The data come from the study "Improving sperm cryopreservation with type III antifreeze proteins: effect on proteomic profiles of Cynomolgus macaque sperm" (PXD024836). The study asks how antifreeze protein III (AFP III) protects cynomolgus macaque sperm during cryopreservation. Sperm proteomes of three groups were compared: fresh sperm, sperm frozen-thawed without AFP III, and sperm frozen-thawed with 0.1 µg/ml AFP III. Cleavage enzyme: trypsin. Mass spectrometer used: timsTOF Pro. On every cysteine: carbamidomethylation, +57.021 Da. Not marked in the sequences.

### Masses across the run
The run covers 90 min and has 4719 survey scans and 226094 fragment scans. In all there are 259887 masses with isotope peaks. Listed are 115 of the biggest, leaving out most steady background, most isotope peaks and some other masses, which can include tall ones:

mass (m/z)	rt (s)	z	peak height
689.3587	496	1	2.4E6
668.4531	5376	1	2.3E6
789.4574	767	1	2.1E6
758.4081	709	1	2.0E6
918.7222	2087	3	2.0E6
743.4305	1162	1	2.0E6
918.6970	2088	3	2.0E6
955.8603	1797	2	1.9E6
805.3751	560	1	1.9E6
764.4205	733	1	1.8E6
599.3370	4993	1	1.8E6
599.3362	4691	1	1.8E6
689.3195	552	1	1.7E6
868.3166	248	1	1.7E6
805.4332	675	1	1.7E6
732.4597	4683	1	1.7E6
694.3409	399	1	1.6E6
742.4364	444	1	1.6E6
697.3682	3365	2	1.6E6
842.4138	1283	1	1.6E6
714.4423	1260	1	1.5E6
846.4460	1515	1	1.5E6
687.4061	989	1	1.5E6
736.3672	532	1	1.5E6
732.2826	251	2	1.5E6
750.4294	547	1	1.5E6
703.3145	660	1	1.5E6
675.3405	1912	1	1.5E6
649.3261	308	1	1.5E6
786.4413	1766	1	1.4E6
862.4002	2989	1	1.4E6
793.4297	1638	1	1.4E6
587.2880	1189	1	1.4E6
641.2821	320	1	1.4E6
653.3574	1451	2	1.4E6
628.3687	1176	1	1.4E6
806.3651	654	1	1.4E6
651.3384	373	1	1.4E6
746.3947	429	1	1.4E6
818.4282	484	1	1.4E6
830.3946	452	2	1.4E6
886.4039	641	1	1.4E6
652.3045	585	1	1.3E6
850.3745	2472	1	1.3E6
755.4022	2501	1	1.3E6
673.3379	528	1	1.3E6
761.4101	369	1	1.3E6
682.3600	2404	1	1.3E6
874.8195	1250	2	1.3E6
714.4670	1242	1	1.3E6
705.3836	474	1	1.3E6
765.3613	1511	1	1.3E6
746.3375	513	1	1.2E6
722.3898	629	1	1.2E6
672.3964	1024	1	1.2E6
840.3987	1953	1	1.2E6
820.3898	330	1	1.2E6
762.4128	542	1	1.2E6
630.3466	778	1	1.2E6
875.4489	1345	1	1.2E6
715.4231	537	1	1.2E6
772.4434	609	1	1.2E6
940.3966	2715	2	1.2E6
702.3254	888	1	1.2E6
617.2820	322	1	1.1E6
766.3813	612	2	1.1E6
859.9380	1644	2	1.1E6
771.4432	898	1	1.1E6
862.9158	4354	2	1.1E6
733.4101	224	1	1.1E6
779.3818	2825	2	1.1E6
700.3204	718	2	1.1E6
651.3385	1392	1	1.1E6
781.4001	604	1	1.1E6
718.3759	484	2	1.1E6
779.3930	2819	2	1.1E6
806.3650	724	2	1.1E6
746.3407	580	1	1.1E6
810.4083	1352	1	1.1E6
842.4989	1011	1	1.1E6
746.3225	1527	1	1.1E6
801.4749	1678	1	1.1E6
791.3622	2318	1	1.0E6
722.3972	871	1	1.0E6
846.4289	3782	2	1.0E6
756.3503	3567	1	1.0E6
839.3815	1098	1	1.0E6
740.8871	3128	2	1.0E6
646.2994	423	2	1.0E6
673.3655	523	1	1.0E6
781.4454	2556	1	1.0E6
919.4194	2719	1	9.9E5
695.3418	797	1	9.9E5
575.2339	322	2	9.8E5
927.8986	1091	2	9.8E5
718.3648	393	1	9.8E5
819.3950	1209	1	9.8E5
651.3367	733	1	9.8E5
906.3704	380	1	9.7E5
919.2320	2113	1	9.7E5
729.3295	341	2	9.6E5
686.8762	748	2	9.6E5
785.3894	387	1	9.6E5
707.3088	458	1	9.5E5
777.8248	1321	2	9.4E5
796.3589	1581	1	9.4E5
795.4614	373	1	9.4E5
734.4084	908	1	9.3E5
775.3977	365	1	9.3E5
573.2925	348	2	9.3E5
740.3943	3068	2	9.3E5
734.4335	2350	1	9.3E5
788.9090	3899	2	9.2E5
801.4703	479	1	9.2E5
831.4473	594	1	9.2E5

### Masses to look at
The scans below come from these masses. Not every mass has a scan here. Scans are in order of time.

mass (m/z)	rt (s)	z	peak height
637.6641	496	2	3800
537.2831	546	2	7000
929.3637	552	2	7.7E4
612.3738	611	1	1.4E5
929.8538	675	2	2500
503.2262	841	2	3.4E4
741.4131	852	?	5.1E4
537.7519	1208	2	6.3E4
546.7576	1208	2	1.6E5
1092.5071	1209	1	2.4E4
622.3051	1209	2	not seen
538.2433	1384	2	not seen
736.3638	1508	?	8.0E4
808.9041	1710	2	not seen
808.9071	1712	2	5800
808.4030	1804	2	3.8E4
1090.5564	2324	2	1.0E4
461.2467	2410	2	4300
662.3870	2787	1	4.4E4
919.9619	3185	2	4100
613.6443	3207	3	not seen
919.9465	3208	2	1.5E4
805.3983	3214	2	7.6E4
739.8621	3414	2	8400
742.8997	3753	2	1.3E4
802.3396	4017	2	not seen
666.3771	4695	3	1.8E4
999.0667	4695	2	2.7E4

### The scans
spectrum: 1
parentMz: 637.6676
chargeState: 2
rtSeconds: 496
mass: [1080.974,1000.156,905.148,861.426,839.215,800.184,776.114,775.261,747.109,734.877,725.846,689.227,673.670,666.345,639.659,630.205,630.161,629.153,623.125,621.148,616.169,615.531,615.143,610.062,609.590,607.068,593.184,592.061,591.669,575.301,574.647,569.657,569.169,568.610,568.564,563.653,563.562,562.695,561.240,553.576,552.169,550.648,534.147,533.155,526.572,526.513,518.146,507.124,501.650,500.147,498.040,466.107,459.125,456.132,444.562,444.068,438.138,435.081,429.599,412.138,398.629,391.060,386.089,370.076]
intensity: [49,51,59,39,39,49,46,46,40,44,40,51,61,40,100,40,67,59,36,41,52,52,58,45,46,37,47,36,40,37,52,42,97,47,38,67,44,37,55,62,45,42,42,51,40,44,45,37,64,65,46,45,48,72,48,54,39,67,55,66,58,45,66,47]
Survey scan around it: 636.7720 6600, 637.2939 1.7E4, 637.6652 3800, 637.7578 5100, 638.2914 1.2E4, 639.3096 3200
Ranking: not identified

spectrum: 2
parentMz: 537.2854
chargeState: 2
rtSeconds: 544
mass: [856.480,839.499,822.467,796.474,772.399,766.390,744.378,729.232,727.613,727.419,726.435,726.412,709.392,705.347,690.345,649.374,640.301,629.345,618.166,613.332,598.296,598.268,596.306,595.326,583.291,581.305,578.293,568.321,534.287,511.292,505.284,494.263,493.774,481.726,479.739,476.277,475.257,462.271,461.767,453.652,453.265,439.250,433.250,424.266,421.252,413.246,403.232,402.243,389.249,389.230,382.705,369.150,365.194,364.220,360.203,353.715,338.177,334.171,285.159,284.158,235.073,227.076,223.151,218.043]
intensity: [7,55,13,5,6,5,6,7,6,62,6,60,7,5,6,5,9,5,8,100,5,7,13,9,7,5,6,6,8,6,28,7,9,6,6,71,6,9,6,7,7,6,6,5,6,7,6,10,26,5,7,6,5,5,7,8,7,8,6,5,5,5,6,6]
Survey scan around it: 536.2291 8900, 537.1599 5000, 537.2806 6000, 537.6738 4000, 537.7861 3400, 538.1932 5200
Ranking: {"SM[Oxidation]ILHSITR": "secure"}
Matched peaks:
mz,ion
389.249,y3
476.277,y4
613.332,y5
726.435,y6
839.499,y7
493.774,y8++
235.073,b2
598.296,b5
595.326,y5-H2O
596.306,y5-NH3
709.392,y6-NH3
822.467,y7-NH3
284.158,b3-CH4SO
334.171,b6-H2O++
505.284,precursor-CH4SO++
338.177,int. LHS

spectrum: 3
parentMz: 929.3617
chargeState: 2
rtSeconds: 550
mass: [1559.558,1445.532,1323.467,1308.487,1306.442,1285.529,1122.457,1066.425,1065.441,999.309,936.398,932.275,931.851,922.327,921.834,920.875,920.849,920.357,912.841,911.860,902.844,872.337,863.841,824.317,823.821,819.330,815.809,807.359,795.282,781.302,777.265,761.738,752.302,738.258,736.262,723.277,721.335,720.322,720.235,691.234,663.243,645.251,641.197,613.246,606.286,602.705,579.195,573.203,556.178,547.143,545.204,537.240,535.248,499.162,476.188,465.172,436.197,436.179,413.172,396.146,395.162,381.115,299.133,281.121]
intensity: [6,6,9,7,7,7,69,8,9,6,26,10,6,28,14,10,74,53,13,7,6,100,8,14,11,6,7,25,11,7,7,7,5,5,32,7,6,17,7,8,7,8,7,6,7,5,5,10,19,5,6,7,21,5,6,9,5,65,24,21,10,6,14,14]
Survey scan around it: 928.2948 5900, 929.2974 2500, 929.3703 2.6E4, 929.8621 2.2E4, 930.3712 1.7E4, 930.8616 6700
Ranking: {"NPSNCYGEESNAVCEK": "secure"}
Matched peaks:
mz,ion
436.179,y3
535.248,y4
606.286,y5
720.322,y6
807.359,y7
936.398,y8
1065.441,y9
1122.457,y10
1285.529,y11
1445.532,y12
723.277,y12++
823.821,y14++
872.337,y15++
299.133,b3
413.172,b4
573.203,b5
736.262,b6
922.327,b8
1323.467,b12
863.841,y15-NH3++
281.121,b3-H2O
395.162,b4-H2O
396.146,b4-NH3
556.178,b5-NH3
1306.442,b12-NH3
545.204,a5
920.357,precursor-H2O++
920.849,precursor-NH3++
381.115,int. CYG
824.317,y14++ isotope

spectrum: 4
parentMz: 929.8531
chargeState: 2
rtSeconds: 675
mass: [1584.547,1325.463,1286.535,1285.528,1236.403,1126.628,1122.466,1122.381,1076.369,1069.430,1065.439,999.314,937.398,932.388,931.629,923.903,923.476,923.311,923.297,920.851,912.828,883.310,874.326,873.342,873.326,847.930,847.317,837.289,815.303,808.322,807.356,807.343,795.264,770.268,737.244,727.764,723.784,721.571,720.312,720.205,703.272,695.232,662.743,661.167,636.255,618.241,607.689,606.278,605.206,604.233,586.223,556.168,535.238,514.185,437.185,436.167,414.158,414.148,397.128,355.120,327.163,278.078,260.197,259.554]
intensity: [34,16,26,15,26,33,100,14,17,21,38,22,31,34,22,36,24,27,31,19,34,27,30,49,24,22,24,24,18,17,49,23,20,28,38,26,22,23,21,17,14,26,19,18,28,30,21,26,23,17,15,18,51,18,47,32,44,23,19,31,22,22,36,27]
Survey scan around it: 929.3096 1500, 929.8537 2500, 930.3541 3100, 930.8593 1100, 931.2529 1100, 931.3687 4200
Ranking: {"N[Deamidated]PSNCYGEESNAVCEK": "uncertain", "NPSN[Deamidated]CYGEESNAVCEK": "uncertain"}
Too few site-determining ions to place the modification firmly.
Matched peaks (best match):
mz,ion
606.278,y5
807.356,y7
1065.439,y9
1122.466,y10
1285.528,y11
414.158,b4
737.244,b6
923.311,b8
815.303,y14-NH3++
397.128,b4-NH3
1236.403,b11-NH3
920.851,precursor-H2O++

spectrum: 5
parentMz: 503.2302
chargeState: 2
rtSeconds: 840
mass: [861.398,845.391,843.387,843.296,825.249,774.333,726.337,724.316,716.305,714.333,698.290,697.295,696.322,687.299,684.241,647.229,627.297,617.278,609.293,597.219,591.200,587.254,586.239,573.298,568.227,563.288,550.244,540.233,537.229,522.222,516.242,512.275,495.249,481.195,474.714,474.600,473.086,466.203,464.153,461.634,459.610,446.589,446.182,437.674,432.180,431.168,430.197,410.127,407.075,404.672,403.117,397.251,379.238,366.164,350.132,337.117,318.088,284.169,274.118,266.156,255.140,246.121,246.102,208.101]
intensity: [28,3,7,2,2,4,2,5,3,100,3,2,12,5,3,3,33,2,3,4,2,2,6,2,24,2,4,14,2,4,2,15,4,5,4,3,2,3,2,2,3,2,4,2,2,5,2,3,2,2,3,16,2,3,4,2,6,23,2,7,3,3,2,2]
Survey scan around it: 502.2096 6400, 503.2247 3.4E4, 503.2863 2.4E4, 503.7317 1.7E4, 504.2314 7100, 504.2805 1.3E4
Ranking: {"GSFSDDLHK": "secure"}
Matched peaks:
mz,ion
284.169,y2
397.251,y3
512.275,y4
627.297,y5
714.333,y6
861.398,y7
474.714,y8++
266.156,y2-H2O
379.238,y3-H2O
495.249,y4-NH3
609.293,y5-H2O
696.322,y6-H2O
843.387,y7-H2O
466.203,y8-NH3++
274.118,b3-H2O
591.200,b6-H2O
318.088,int. SDD
350.132,int. FSD
481.195,int. DDLH

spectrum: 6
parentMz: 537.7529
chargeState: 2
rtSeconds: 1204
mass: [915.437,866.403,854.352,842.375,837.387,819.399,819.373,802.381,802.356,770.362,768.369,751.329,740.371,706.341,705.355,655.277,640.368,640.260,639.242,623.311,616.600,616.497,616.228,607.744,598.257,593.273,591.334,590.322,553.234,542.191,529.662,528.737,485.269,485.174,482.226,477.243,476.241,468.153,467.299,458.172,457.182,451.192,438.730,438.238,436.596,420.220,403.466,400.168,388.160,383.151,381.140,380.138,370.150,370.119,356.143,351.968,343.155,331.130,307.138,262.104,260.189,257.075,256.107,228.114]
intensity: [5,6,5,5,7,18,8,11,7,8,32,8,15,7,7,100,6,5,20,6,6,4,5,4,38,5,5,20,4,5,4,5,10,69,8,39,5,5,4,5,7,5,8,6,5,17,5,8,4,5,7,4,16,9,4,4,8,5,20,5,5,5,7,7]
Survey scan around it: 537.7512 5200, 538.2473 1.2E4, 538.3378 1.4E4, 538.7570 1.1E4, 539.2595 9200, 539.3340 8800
Ranking: unknown

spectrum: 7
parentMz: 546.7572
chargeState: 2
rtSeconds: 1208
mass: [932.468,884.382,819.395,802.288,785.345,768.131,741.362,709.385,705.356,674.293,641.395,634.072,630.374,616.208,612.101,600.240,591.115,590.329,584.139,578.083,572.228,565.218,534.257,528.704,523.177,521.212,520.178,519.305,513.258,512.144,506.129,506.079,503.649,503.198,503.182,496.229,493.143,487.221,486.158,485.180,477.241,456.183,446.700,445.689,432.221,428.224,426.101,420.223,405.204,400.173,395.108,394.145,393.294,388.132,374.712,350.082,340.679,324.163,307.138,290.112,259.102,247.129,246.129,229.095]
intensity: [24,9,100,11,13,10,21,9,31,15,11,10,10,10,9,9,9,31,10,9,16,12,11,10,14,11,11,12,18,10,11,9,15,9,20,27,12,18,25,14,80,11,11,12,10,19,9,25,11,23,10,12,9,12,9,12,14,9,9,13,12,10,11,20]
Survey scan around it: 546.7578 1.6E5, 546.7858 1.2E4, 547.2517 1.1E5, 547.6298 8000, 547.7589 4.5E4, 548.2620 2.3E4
Ranking: {"CLNDIGICK": "secure"}
Matched peaks:
mz,ion
307.138,y2
420.223,y3
477.241,y4
590.329,y5
705.356,y6
819.395,y7
932.468,y8
503.198,b4
290.112,y2-NH3
485.180,b4-H2O
486.158,b4-NH3
246.129,a2

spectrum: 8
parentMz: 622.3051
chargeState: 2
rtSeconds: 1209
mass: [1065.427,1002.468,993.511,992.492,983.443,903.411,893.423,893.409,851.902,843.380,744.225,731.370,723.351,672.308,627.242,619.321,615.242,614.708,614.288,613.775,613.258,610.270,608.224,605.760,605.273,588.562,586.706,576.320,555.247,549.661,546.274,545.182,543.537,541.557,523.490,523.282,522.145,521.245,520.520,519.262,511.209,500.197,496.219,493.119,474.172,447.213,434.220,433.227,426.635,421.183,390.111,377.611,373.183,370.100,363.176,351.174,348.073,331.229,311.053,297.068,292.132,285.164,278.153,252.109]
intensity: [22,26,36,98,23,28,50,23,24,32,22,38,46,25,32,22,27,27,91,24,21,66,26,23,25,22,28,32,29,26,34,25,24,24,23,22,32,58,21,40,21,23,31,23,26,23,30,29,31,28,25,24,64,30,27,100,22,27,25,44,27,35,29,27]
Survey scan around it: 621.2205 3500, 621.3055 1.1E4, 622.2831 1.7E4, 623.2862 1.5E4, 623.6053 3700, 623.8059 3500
Ranking: {"NHVCVISETGK": "secure"}
Matched peaks:
mz,ion
434.220,y4
521.245,y5
893.423,y8
447.213,y8++
992.492,y9
252.109,b2
351.174,b3
511.209,b4
610.270,b5
723.351,b6

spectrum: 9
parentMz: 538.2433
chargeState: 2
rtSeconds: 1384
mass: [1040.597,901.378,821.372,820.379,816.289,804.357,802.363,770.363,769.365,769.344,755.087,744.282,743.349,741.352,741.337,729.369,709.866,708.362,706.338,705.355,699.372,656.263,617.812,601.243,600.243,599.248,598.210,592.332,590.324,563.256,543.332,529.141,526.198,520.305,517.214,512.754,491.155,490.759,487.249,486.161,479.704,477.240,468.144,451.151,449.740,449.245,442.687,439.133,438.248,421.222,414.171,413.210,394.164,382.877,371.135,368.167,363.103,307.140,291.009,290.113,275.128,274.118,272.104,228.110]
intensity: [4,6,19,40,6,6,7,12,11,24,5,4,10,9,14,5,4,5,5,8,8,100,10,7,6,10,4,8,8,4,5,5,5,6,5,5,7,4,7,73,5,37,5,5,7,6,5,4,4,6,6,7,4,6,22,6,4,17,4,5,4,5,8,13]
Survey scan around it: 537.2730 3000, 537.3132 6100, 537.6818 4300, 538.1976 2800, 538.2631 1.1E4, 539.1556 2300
Compared with scan 7, the neutral mass is about 17.03 Da lighter. Recurring here: scan 7's y2, y4, y5 and y6. Shifted by that mass: that scan's b4 to 486.161, y7 to 802.363.
Ranking: {"CLN[Ammonia-loss]DIGICK": "probable"}
Matched peaks:
mz,ion
307.140,y2
477.240,y4
590.324,y5
705.355,y6
802.363,y7
274.118,b2
371.135,b3
486.161,b4
599.248,b5
656.263,b6
769.344,b7
290.113,y2-NH3
468.144,b4-H2O
741.352,a7

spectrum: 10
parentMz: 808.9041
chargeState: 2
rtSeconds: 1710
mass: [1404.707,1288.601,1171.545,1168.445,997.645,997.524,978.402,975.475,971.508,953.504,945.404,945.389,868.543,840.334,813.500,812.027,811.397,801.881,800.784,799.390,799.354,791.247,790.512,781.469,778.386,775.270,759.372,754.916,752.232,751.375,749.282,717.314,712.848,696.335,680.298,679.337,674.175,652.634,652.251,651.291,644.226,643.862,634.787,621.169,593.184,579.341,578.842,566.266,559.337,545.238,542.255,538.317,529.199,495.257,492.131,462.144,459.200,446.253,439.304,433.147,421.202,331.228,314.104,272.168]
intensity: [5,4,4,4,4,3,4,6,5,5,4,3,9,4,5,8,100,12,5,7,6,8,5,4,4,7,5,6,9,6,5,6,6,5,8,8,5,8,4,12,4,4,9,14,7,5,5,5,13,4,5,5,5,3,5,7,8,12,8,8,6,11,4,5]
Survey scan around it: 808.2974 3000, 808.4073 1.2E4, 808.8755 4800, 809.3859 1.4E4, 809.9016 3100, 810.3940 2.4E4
Ranking: {"DSEECKPVIIN[Deamidated]ALK": "favoured"}
Matched peaks:
mz,ion
331.228,y3
446.253,y4
559.337,y5
868.543,y8
578.842,y10++
621.169,b5
749.282,b6
945.404,b8
1171.545,b10
314.104,b3-H2O
634.787,b11-H2O++
593.184,a5
579.341,y10++ isotope

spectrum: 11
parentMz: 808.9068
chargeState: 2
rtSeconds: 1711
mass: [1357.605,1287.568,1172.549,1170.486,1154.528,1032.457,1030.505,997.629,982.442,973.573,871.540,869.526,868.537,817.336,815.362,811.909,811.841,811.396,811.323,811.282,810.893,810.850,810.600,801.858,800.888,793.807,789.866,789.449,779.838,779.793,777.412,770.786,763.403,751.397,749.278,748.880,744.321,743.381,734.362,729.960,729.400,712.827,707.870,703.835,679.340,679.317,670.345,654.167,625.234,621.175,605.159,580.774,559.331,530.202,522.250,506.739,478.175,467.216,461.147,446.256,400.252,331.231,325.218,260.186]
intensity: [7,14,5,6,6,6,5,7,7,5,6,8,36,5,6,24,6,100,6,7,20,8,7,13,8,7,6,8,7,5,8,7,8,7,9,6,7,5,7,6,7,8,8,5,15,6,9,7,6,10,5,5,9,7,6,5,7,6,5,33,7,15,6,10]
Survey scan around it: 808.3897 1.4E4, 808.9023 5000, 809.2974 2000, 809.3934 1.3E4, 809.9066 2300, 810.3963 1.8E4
Ranking: {"DSEECKPVIIN[Deamidated]ALK": "secure"}
Matched peaks:
mz,ion
331.231,y3
446.256,y4
559.331,y5
868.537,y8
707.870,y12++
751.397,y13++
461.147,b4
621.175,b5
749.278,b6
1357.605,b12
679.317,b12++
1154.528,b10-NH3
325.218,int. KPV

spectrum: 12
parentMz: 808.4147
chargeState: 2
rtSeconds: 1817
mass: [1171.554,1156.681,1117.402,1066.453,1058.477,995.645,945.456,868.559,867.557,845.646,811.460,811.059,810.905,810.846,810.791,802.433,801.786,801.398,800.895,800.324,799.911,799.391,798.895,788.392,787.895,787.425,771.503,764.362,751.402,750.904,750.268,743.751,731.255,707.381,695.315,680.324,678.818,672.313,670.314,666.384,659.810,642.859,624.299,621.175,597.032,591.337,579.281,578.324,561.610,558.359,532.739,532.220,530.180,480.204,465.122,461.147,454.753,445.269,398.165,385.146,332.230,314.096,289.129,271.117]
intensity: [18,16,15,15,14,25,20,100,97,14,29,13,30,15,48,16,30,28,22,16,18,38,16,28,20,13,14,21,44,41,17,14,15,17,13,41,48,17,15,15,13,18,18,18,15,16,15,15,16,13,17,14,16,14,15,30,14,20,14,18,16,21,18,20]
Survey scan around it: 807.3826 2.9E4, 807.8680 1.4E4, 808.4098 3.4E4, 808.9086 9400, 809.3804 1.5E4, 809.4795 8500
Compared with scan 11, the neutral mass is about 0.98 Da lighter. Recurring here: that scan's b4 and b5. Moved by the same mass, divided by the ion's charge: that scan's b12++ to 678.818, y4 to 445.269, y5 to 558.359, y8 to 867.557, y12++ to 707.381.
Ranking: {"DSEECKPVIINALK": "secure"}
Matched peaks:
mz,ion
445.269,y4
558.359,y5
867.557,y8
995.645,y9
642.859,y11++
707.381,y12++
750.904,y13++
461.147,b4
621.175,b5
1058.477,b9
1171.554,b10
678.818,b12++
314.096,b3-H2O
731.255,b6-H2O
670.314,b12-NH3++
799.911,precursor-NH3++
751.402,y13++ isotope
868.559,y8 isotope

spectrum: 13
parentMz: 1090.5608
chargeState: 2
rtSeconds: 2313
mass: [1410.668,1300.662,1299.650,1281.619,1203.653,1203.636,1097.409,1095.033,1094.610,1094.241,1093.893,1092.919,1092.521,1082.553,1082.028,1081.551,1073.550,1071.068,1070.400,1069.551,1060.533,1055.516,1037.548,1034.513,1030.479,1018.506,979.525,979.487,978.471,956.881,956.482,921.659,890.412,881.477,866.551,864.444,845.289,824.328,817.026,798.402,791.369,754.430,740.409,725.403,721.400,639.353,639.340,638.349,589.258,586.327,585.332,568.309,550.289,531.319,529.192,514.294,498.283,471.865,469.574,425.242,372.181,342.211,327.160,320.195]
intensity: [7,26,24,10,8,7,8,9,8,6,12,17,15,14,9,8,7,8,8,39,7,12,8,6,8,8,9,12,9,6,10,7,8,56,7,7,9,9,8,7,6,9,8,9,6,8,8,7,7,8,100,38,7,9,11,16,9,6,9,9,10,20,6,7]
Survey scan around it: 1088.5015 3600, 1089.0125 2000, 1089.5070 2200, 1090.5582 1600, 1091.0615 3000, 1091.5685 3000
Ranking: {"[Carbamyl]-VKATAAPAGAPPQPQDLEFTK": "outside chance", "VK[Carbamyl]ATAAPAGAPPQPQDLEFTK": "outside chance"}
Too few site-determining ions to place the modification firmly.
Matched peaks (best match):
mz,ion
1299.650,y11
798.402,y15++
342.211,b3
514.294,b5
585.332,b6
881.477,b10
1203.636,b13
568.309,b6-NH3
864.444,b10-NH3
1081.551,precursor-H2O++
1300.662,y11 isotope

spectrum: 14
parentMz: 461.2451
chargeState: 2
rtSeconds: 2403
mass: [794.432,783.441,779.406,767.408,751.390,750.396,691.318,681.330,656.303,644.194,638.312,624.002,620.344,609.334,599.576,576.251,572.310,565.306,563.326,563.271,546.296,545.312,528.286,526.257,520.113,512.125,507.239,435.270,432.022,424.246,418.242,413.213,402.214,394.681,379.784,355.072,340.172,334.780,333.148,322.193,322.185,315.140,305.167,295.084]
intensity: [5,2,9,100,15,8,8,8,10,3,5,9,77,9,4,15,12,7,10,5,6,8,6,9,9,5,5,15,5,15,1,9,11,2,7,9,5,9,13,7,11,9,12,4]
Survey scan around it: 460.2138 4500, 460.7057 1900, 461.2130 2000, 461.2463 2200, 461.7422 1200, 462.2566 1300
Ranking: {"GPFGQIFR": "uncertain", "GPFGQLFR": "uncertain"}
I/L variants: identical fragment masses.
Matched peaks (best match):
mz,ion
322.185,y2
435.270,y3
563.326,y4
620.344,y5
767.408,y6
418.242,y3-NH3
545.312,y4-H2O
546.296,y4-NH3
750.396,y6-NH3

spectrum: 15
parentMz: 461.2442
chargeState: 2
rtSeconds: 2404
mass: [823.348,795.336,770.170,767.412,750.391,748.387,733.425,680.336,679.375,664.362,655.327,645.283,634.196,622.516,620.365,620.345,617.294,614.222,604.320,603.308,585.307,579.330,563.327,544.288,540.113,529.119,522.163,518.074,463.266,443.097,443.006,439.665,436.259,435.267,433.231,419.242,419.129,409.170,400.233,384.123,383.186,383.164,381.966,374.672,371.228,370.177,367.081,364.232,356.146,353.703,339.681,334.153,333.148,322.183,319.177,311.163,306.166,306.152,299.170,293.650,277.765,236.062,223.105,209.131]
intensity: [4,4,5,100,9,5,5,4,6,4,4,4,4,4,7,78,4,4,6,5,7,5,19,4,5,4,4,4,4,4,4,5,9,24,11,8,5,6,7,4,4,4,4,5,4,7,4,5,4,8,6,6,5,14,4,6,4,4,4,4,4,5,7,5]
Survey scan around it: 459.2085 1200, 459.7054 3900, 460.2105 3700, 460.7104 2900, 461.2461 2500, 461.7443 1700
Ranking: {"GPFGQIFR": "uncertain", "GPFGQLFR": "uncertain"}
I/L variants: identical fragment masses.
Matched peaks (best match):
mz,ion
322.183,y2
435.267,y3
563.327,y4
620.345,y5
767.412,y6
750.391,y6-NH3
299.170,int. GQI

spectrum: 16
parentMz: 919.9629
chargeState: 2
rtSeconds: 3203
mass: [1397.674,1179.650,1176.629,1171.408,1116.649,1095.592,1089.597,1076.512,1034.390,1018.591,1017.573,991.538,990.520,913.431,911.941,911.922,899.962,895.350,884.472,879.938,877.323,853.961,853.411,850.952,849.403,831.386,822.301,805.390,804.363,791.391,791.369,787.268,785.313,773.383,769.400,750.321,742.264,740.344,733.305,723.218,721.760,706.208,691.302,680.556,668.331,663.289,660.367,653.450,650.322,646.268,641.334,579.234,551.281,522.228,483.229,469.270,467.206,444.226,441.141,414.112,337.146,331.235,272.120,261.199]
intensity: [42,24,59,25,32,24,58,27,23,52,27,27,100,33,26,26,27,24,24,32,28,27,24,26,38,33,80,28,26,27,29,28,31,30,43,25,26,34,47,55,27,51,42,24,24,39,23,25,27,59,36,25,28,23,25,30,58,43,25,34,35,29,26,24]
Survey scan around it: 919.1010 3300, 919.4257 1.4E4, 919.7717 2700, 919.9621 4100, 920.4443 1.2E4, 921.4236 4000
Ranking: {"AAEK[Carbamyl]GYSVGGLLQEVM[Oxidation]K": "uncertain"}
Matched peaks:
mz,ion
650.322,y5
990.520,y9
1089.597,y10
1176.629,y11
272.120,b3
849.403,b8
483.229,b5-NH3
733.305,b7-NH3
831.386,b8-H2O

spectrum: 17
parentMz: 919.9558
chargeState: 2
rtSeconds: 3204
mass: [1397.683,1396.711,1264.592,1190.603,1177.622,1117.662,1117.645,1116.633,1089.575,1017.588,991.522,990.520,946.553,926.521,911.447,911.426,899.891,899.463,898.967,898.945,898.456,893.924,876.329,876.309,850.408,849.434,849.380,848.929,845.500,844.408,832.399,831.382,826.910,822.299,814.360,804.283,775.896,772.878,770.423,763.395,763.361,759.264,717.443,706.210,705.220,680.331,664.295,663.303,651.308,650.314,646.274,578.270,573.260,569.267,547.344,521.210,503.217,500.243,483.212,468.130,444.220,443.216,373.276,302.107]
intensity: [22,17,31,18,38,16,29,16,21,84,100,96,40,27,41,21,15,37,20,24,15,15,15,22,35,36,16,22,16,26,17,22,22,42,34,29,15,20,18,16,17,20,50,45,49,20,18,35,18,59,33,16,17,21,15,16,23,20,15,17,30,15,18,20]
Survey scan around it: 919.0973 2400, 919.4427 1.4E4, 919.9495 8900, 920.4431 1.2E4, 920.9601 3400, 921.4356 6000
Ranking: {"AAEK[Carbamyl]GYSVGGLLQEVM[Oxidation]K": "uncertain"}
Matched peaks:
mz,ion
650.314,y5
763.395,y6
990.520,y9
1089.575,y10
1396.711,y13
848.929,y15++
443.216,b4
500.243,b5
663.303,b6
926.521,y9-CH4SO
775.896,y14-NH3++
483.212,b5-NH3
646.274,b6-NH3
831.382,b8-H2O
911.447,precursor-NH3++
849.434,y15++ isotope
991.522,y9 isotope

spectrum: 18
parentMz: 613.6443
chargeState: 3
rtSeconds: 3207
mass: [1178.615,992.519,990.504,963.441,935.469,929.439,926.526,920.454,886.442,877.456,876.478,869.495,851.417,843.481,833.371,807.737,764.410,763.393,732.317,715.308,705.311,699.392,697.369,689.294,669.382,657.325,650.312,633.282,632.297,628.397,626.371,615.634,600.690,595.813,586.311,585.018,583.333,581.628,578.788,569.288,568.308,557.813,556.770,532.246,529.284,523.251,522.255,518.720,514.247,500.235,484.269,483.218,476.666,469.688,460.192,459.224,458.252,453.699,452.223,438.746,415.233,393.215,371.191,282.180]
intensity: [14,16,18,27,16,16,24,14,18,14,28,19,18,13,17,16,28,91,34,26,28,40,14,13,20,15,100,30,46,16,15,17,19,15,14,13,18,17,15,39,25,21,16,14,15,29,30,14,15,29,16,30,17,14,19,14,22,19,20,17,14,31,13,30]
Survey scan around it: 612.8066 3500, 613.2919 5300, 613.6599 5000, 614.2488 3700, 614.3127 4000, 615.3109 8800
Ranking: {"AAEK[Carbamyl]GYSVGGLLQEVM[Oxidation]K": "outside chance", "[Carbamyl]-AAEKGYSVGGLLQEVM[Oxidation]K": "outside chance"}
Too few site-determining ions to place the modification firmly.
Matched peaks (best match):
mz,ion
393.215,y3
522.255,y4
650.312,y5
763.393,y6
876.478,y7
438.746,y7++
500.235,b5
963.441,b10
632.297,y5-H2O
633.282,y5-NH3
699.392,y6-CH4SO
458.252,y8-H2O++
926.526,y9-CH4SO
483.218,b5-NH3
732.317,b7-H2O
586.311,b12-H2O++
371.191,int. LQE
484.269,int. LLQE

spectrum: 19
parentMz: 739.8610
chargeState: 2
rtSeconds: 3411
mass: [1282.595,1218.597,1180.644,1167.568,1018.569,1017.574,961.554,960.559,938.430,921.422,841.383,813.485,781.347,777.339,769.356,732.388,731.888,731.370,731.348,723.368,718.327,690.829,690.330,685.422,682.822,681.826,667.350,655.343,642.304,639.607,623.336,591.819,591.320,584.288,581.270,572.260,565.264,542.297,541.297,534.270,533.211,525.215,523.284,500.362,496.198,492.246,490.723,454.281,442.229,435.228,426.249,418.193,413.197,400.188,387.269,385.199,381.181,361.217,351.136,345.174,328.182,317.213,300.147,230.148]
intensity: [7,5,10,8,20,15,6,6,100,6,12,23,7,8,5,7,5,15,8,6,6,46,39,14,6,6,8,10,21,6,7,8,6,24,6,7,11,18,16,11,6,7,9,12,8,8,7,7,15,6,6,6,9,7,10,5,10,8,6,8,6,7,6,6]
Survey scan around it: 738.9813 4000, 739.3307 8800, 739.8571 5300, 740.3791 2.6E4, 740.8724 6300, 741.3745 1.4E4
Ranking: {"VPDTKPSMFDVSR": "secure"}
Matched peaks:
mz,ion
361.217,y3
841.383,y7
938.430,y8
1167.568,y10
584.288,y10++
1282.595,y11
690.330,y12++
413.197,b4
541.297,b5
921.422,y8-NH3
681.826,y12-NH3++
523.284,b5-H2O
731.348,precursor-NH3++
345.174,int. DTK
690.829,y12++ isotope

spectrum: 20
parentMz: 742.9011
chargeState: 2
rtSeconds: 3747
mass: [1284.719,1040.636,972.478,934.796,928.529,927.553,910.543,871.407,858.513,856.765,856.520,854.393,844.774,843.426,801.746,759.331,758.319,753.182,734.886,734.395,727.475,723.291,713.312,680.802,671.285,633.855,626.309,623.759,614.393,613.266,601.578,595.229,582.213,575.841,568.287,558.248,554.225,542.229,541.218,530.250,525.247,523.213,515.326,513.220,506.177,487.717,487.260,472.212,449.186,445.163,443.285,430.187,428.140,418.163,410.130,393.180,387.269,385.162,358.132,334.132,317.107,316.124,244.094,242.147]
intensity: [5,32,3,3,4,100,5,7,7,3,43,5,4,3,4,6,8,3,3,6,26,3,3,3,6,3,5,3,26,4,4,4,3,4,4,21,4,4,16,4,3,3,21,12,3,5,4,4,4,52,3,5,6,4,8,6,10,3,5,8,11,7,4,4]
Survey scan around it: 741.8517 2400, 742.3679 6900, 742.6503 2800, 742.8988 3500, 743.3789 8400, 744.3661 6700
Ranking: {"SNDQIAEIVQLVR": "secure"}
Matched peaks:
mz,ion
387.269,y3
515.326,y4
614.393,y5
727.475,y6
856.520,y7
927.553,y8
1040.636,y9
317.107,b3
445.163,b4
558.248,b5
758.319,b7
871.407,b8
575.841,y10-H2O++
633.855,y11-NH3++
428.140,b4-NH3
541.218,b5-NH3
530.250,a5
242.147,int. QI
358.132,int. NDQ

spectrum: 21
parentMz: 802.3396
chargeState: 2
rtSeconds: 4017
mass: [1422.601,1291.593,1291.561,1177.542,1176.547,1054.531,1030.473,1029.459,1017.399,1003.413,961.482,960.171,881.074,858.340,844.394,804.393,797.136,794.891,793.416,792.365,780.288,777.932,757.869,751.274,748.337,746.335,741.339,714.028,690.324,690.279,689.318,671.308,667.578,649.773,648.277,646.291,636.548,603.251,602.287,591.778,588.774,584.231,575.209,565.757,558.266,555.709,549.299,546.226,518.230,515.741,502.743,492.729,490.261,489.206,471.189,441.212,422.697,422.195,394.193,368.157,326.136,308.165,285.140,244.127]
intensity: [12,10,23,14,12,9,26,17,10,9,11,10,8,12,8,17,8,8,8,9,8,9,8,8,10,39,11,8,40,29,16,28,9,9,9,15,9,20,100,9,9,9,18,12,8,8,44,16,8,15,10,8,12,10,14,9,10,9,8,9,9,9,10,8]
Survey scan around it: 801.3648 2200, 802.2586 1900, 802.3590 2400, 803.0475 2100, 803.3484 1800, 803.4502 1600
Ranking: {"HTSYISGPWFDMY": "secure"}
Matched peaks:
mz,ion
575.209,y4
858.340,y6
326.136,b3
489.206,b4
602.287,b5
689.318,b6
746.335,b7
422.195,b8++
1029.459,b9
1176.547,b10
588.774,b10++
1291.561,b11
646.291,b11++
1422.601,b12
471.189,b4-H2O
671.308,b6-H2O
546.226,int. PWFD
1177.542,b10 isotope

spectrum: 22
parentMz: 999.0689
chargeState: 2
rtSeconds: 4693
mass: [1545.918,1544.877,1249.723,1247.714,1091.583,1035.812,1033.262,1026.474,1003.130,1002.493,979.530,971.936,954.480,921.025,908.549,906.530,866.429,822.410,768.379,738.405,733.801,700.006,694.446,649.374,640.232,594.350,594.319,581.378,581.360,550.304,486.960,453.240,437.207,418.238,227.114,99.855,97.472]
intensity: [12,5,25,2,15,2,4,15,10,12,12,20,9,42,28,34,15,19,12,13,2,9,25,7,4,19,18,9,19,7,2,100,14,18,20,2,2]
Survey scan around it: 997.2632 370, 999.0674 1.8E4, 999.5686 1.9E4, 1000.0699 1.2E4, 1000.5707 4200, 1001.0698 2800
Ranking: {"VGPQAPVTDLLPDLPVIPR": "favoured"}
Matched peaks:
mz,ion
581.378,y5
694.446,y6
906.530,y8
1247.714,y11
1544.877,y14
921.025,y17++
453.240,b5
550.304,b6
649.374,b7
1091.583,b11
594.319,int. PQAPVT

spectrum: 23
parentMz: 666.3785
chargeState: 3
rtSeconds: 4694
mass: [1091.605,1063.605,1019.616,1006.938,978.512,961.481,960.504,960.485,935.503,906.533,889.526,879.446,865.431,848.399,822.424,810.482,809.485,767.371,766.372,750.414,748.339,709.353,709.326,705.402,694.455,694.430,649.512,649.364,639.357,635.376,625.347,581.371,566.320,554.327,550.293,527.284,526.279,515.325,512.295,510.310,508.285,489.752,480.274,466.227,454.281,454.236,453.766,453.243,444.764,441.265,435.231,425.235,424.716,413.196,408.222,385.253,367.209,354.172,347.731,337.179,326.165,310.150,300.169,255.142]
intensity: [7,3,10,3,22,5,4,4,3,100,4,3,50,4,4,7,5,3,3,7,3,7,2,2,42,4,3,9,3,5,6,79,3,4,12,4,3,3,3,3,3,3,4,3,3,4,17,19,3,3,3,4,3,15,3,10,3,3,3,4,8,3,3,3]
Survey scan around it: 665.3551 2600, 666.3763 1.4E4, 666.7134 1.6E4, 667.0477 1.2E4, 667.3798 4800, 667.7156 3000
Ranking: {"VGPQAPVTDLLPDLPVIPR": "secure"}
Matched peaks:
mz,ion
385.253,y3
581.371,y5
694.455,y6
347.731,y6++
809.485,y7
906.533,y8
453.766,y8++
1019.616,y9
510.310,y9++
453.243,b5
550.293,b6
649.364,b7
750.414,b8
865.431,b9
978.512,b10
1091.605,b11
255.142,y2-NH3
444.764,y8-H2O++
435.231,b5-H2O
848.399,b9-NH3
960.504,b10-H2O
961.481,b10-NH3
1063.605,a11
354.172,int. GPQA
413.196,int. PVTD
425.235,int. DLPV
526.279,int. PVTDL

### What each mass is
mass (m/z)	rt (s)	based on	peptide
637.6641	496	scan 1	unknown
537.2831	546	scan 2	SM[Oxidation]ILHSITR
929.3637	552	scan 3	NPSNCYGEESNAVCEK
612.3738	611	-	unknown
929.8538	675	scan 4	N[Deamidated]PSNCYGEESNAVCEK (site uncertain)
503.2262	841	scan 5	GSFSDDLHK
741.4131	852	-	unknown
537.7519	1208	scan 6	unknown
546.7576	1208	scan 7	CLNDIGICK
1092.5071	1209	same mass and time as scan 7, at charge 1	CLNDIGICK
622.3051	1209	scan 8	NHVCVISETGK
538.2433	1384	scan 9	CLN[Ammonia-loss]DIGICK
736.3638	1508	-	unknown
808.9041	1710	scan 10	DSEECKPVIIN[Deamidated]ALK (uncertain)
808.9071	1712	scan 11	DSEECKPVIIN[Deamidated]ALK
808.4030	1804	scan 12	DSEECKPVIINALK
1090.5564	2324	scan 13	[Carbamyl]-VKATAAPAGAPPQPQDLEFTK (only a guess)
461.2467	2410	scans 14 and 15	GPFGQIFR (I or L uncertain)
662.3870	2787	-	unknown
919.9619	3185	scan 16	AAEK[Carbamyl]GYSVGGLLQEVM[Oxidation]K (only a guess)
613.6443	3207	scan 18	AAEK[Carbamyl]GYSVGGLLQEVM[Oxidation]K (only a guess)
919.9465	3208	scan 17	AAEK[Carbamyl]GYSVGGLLQEVM[Oxidation]K (only a guess)
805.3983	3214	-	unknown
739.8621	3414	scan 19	VPDTKPSMFDVSR
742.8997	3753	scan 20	SNDQIAEIVQLVR
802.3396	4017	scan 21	HTSYISGPWFDMY
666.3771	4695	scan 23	VGPQAPVTDLLPDLPVIPR
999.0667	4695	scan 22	VGPQAPVTDLLPDLPVIPR (uncertain)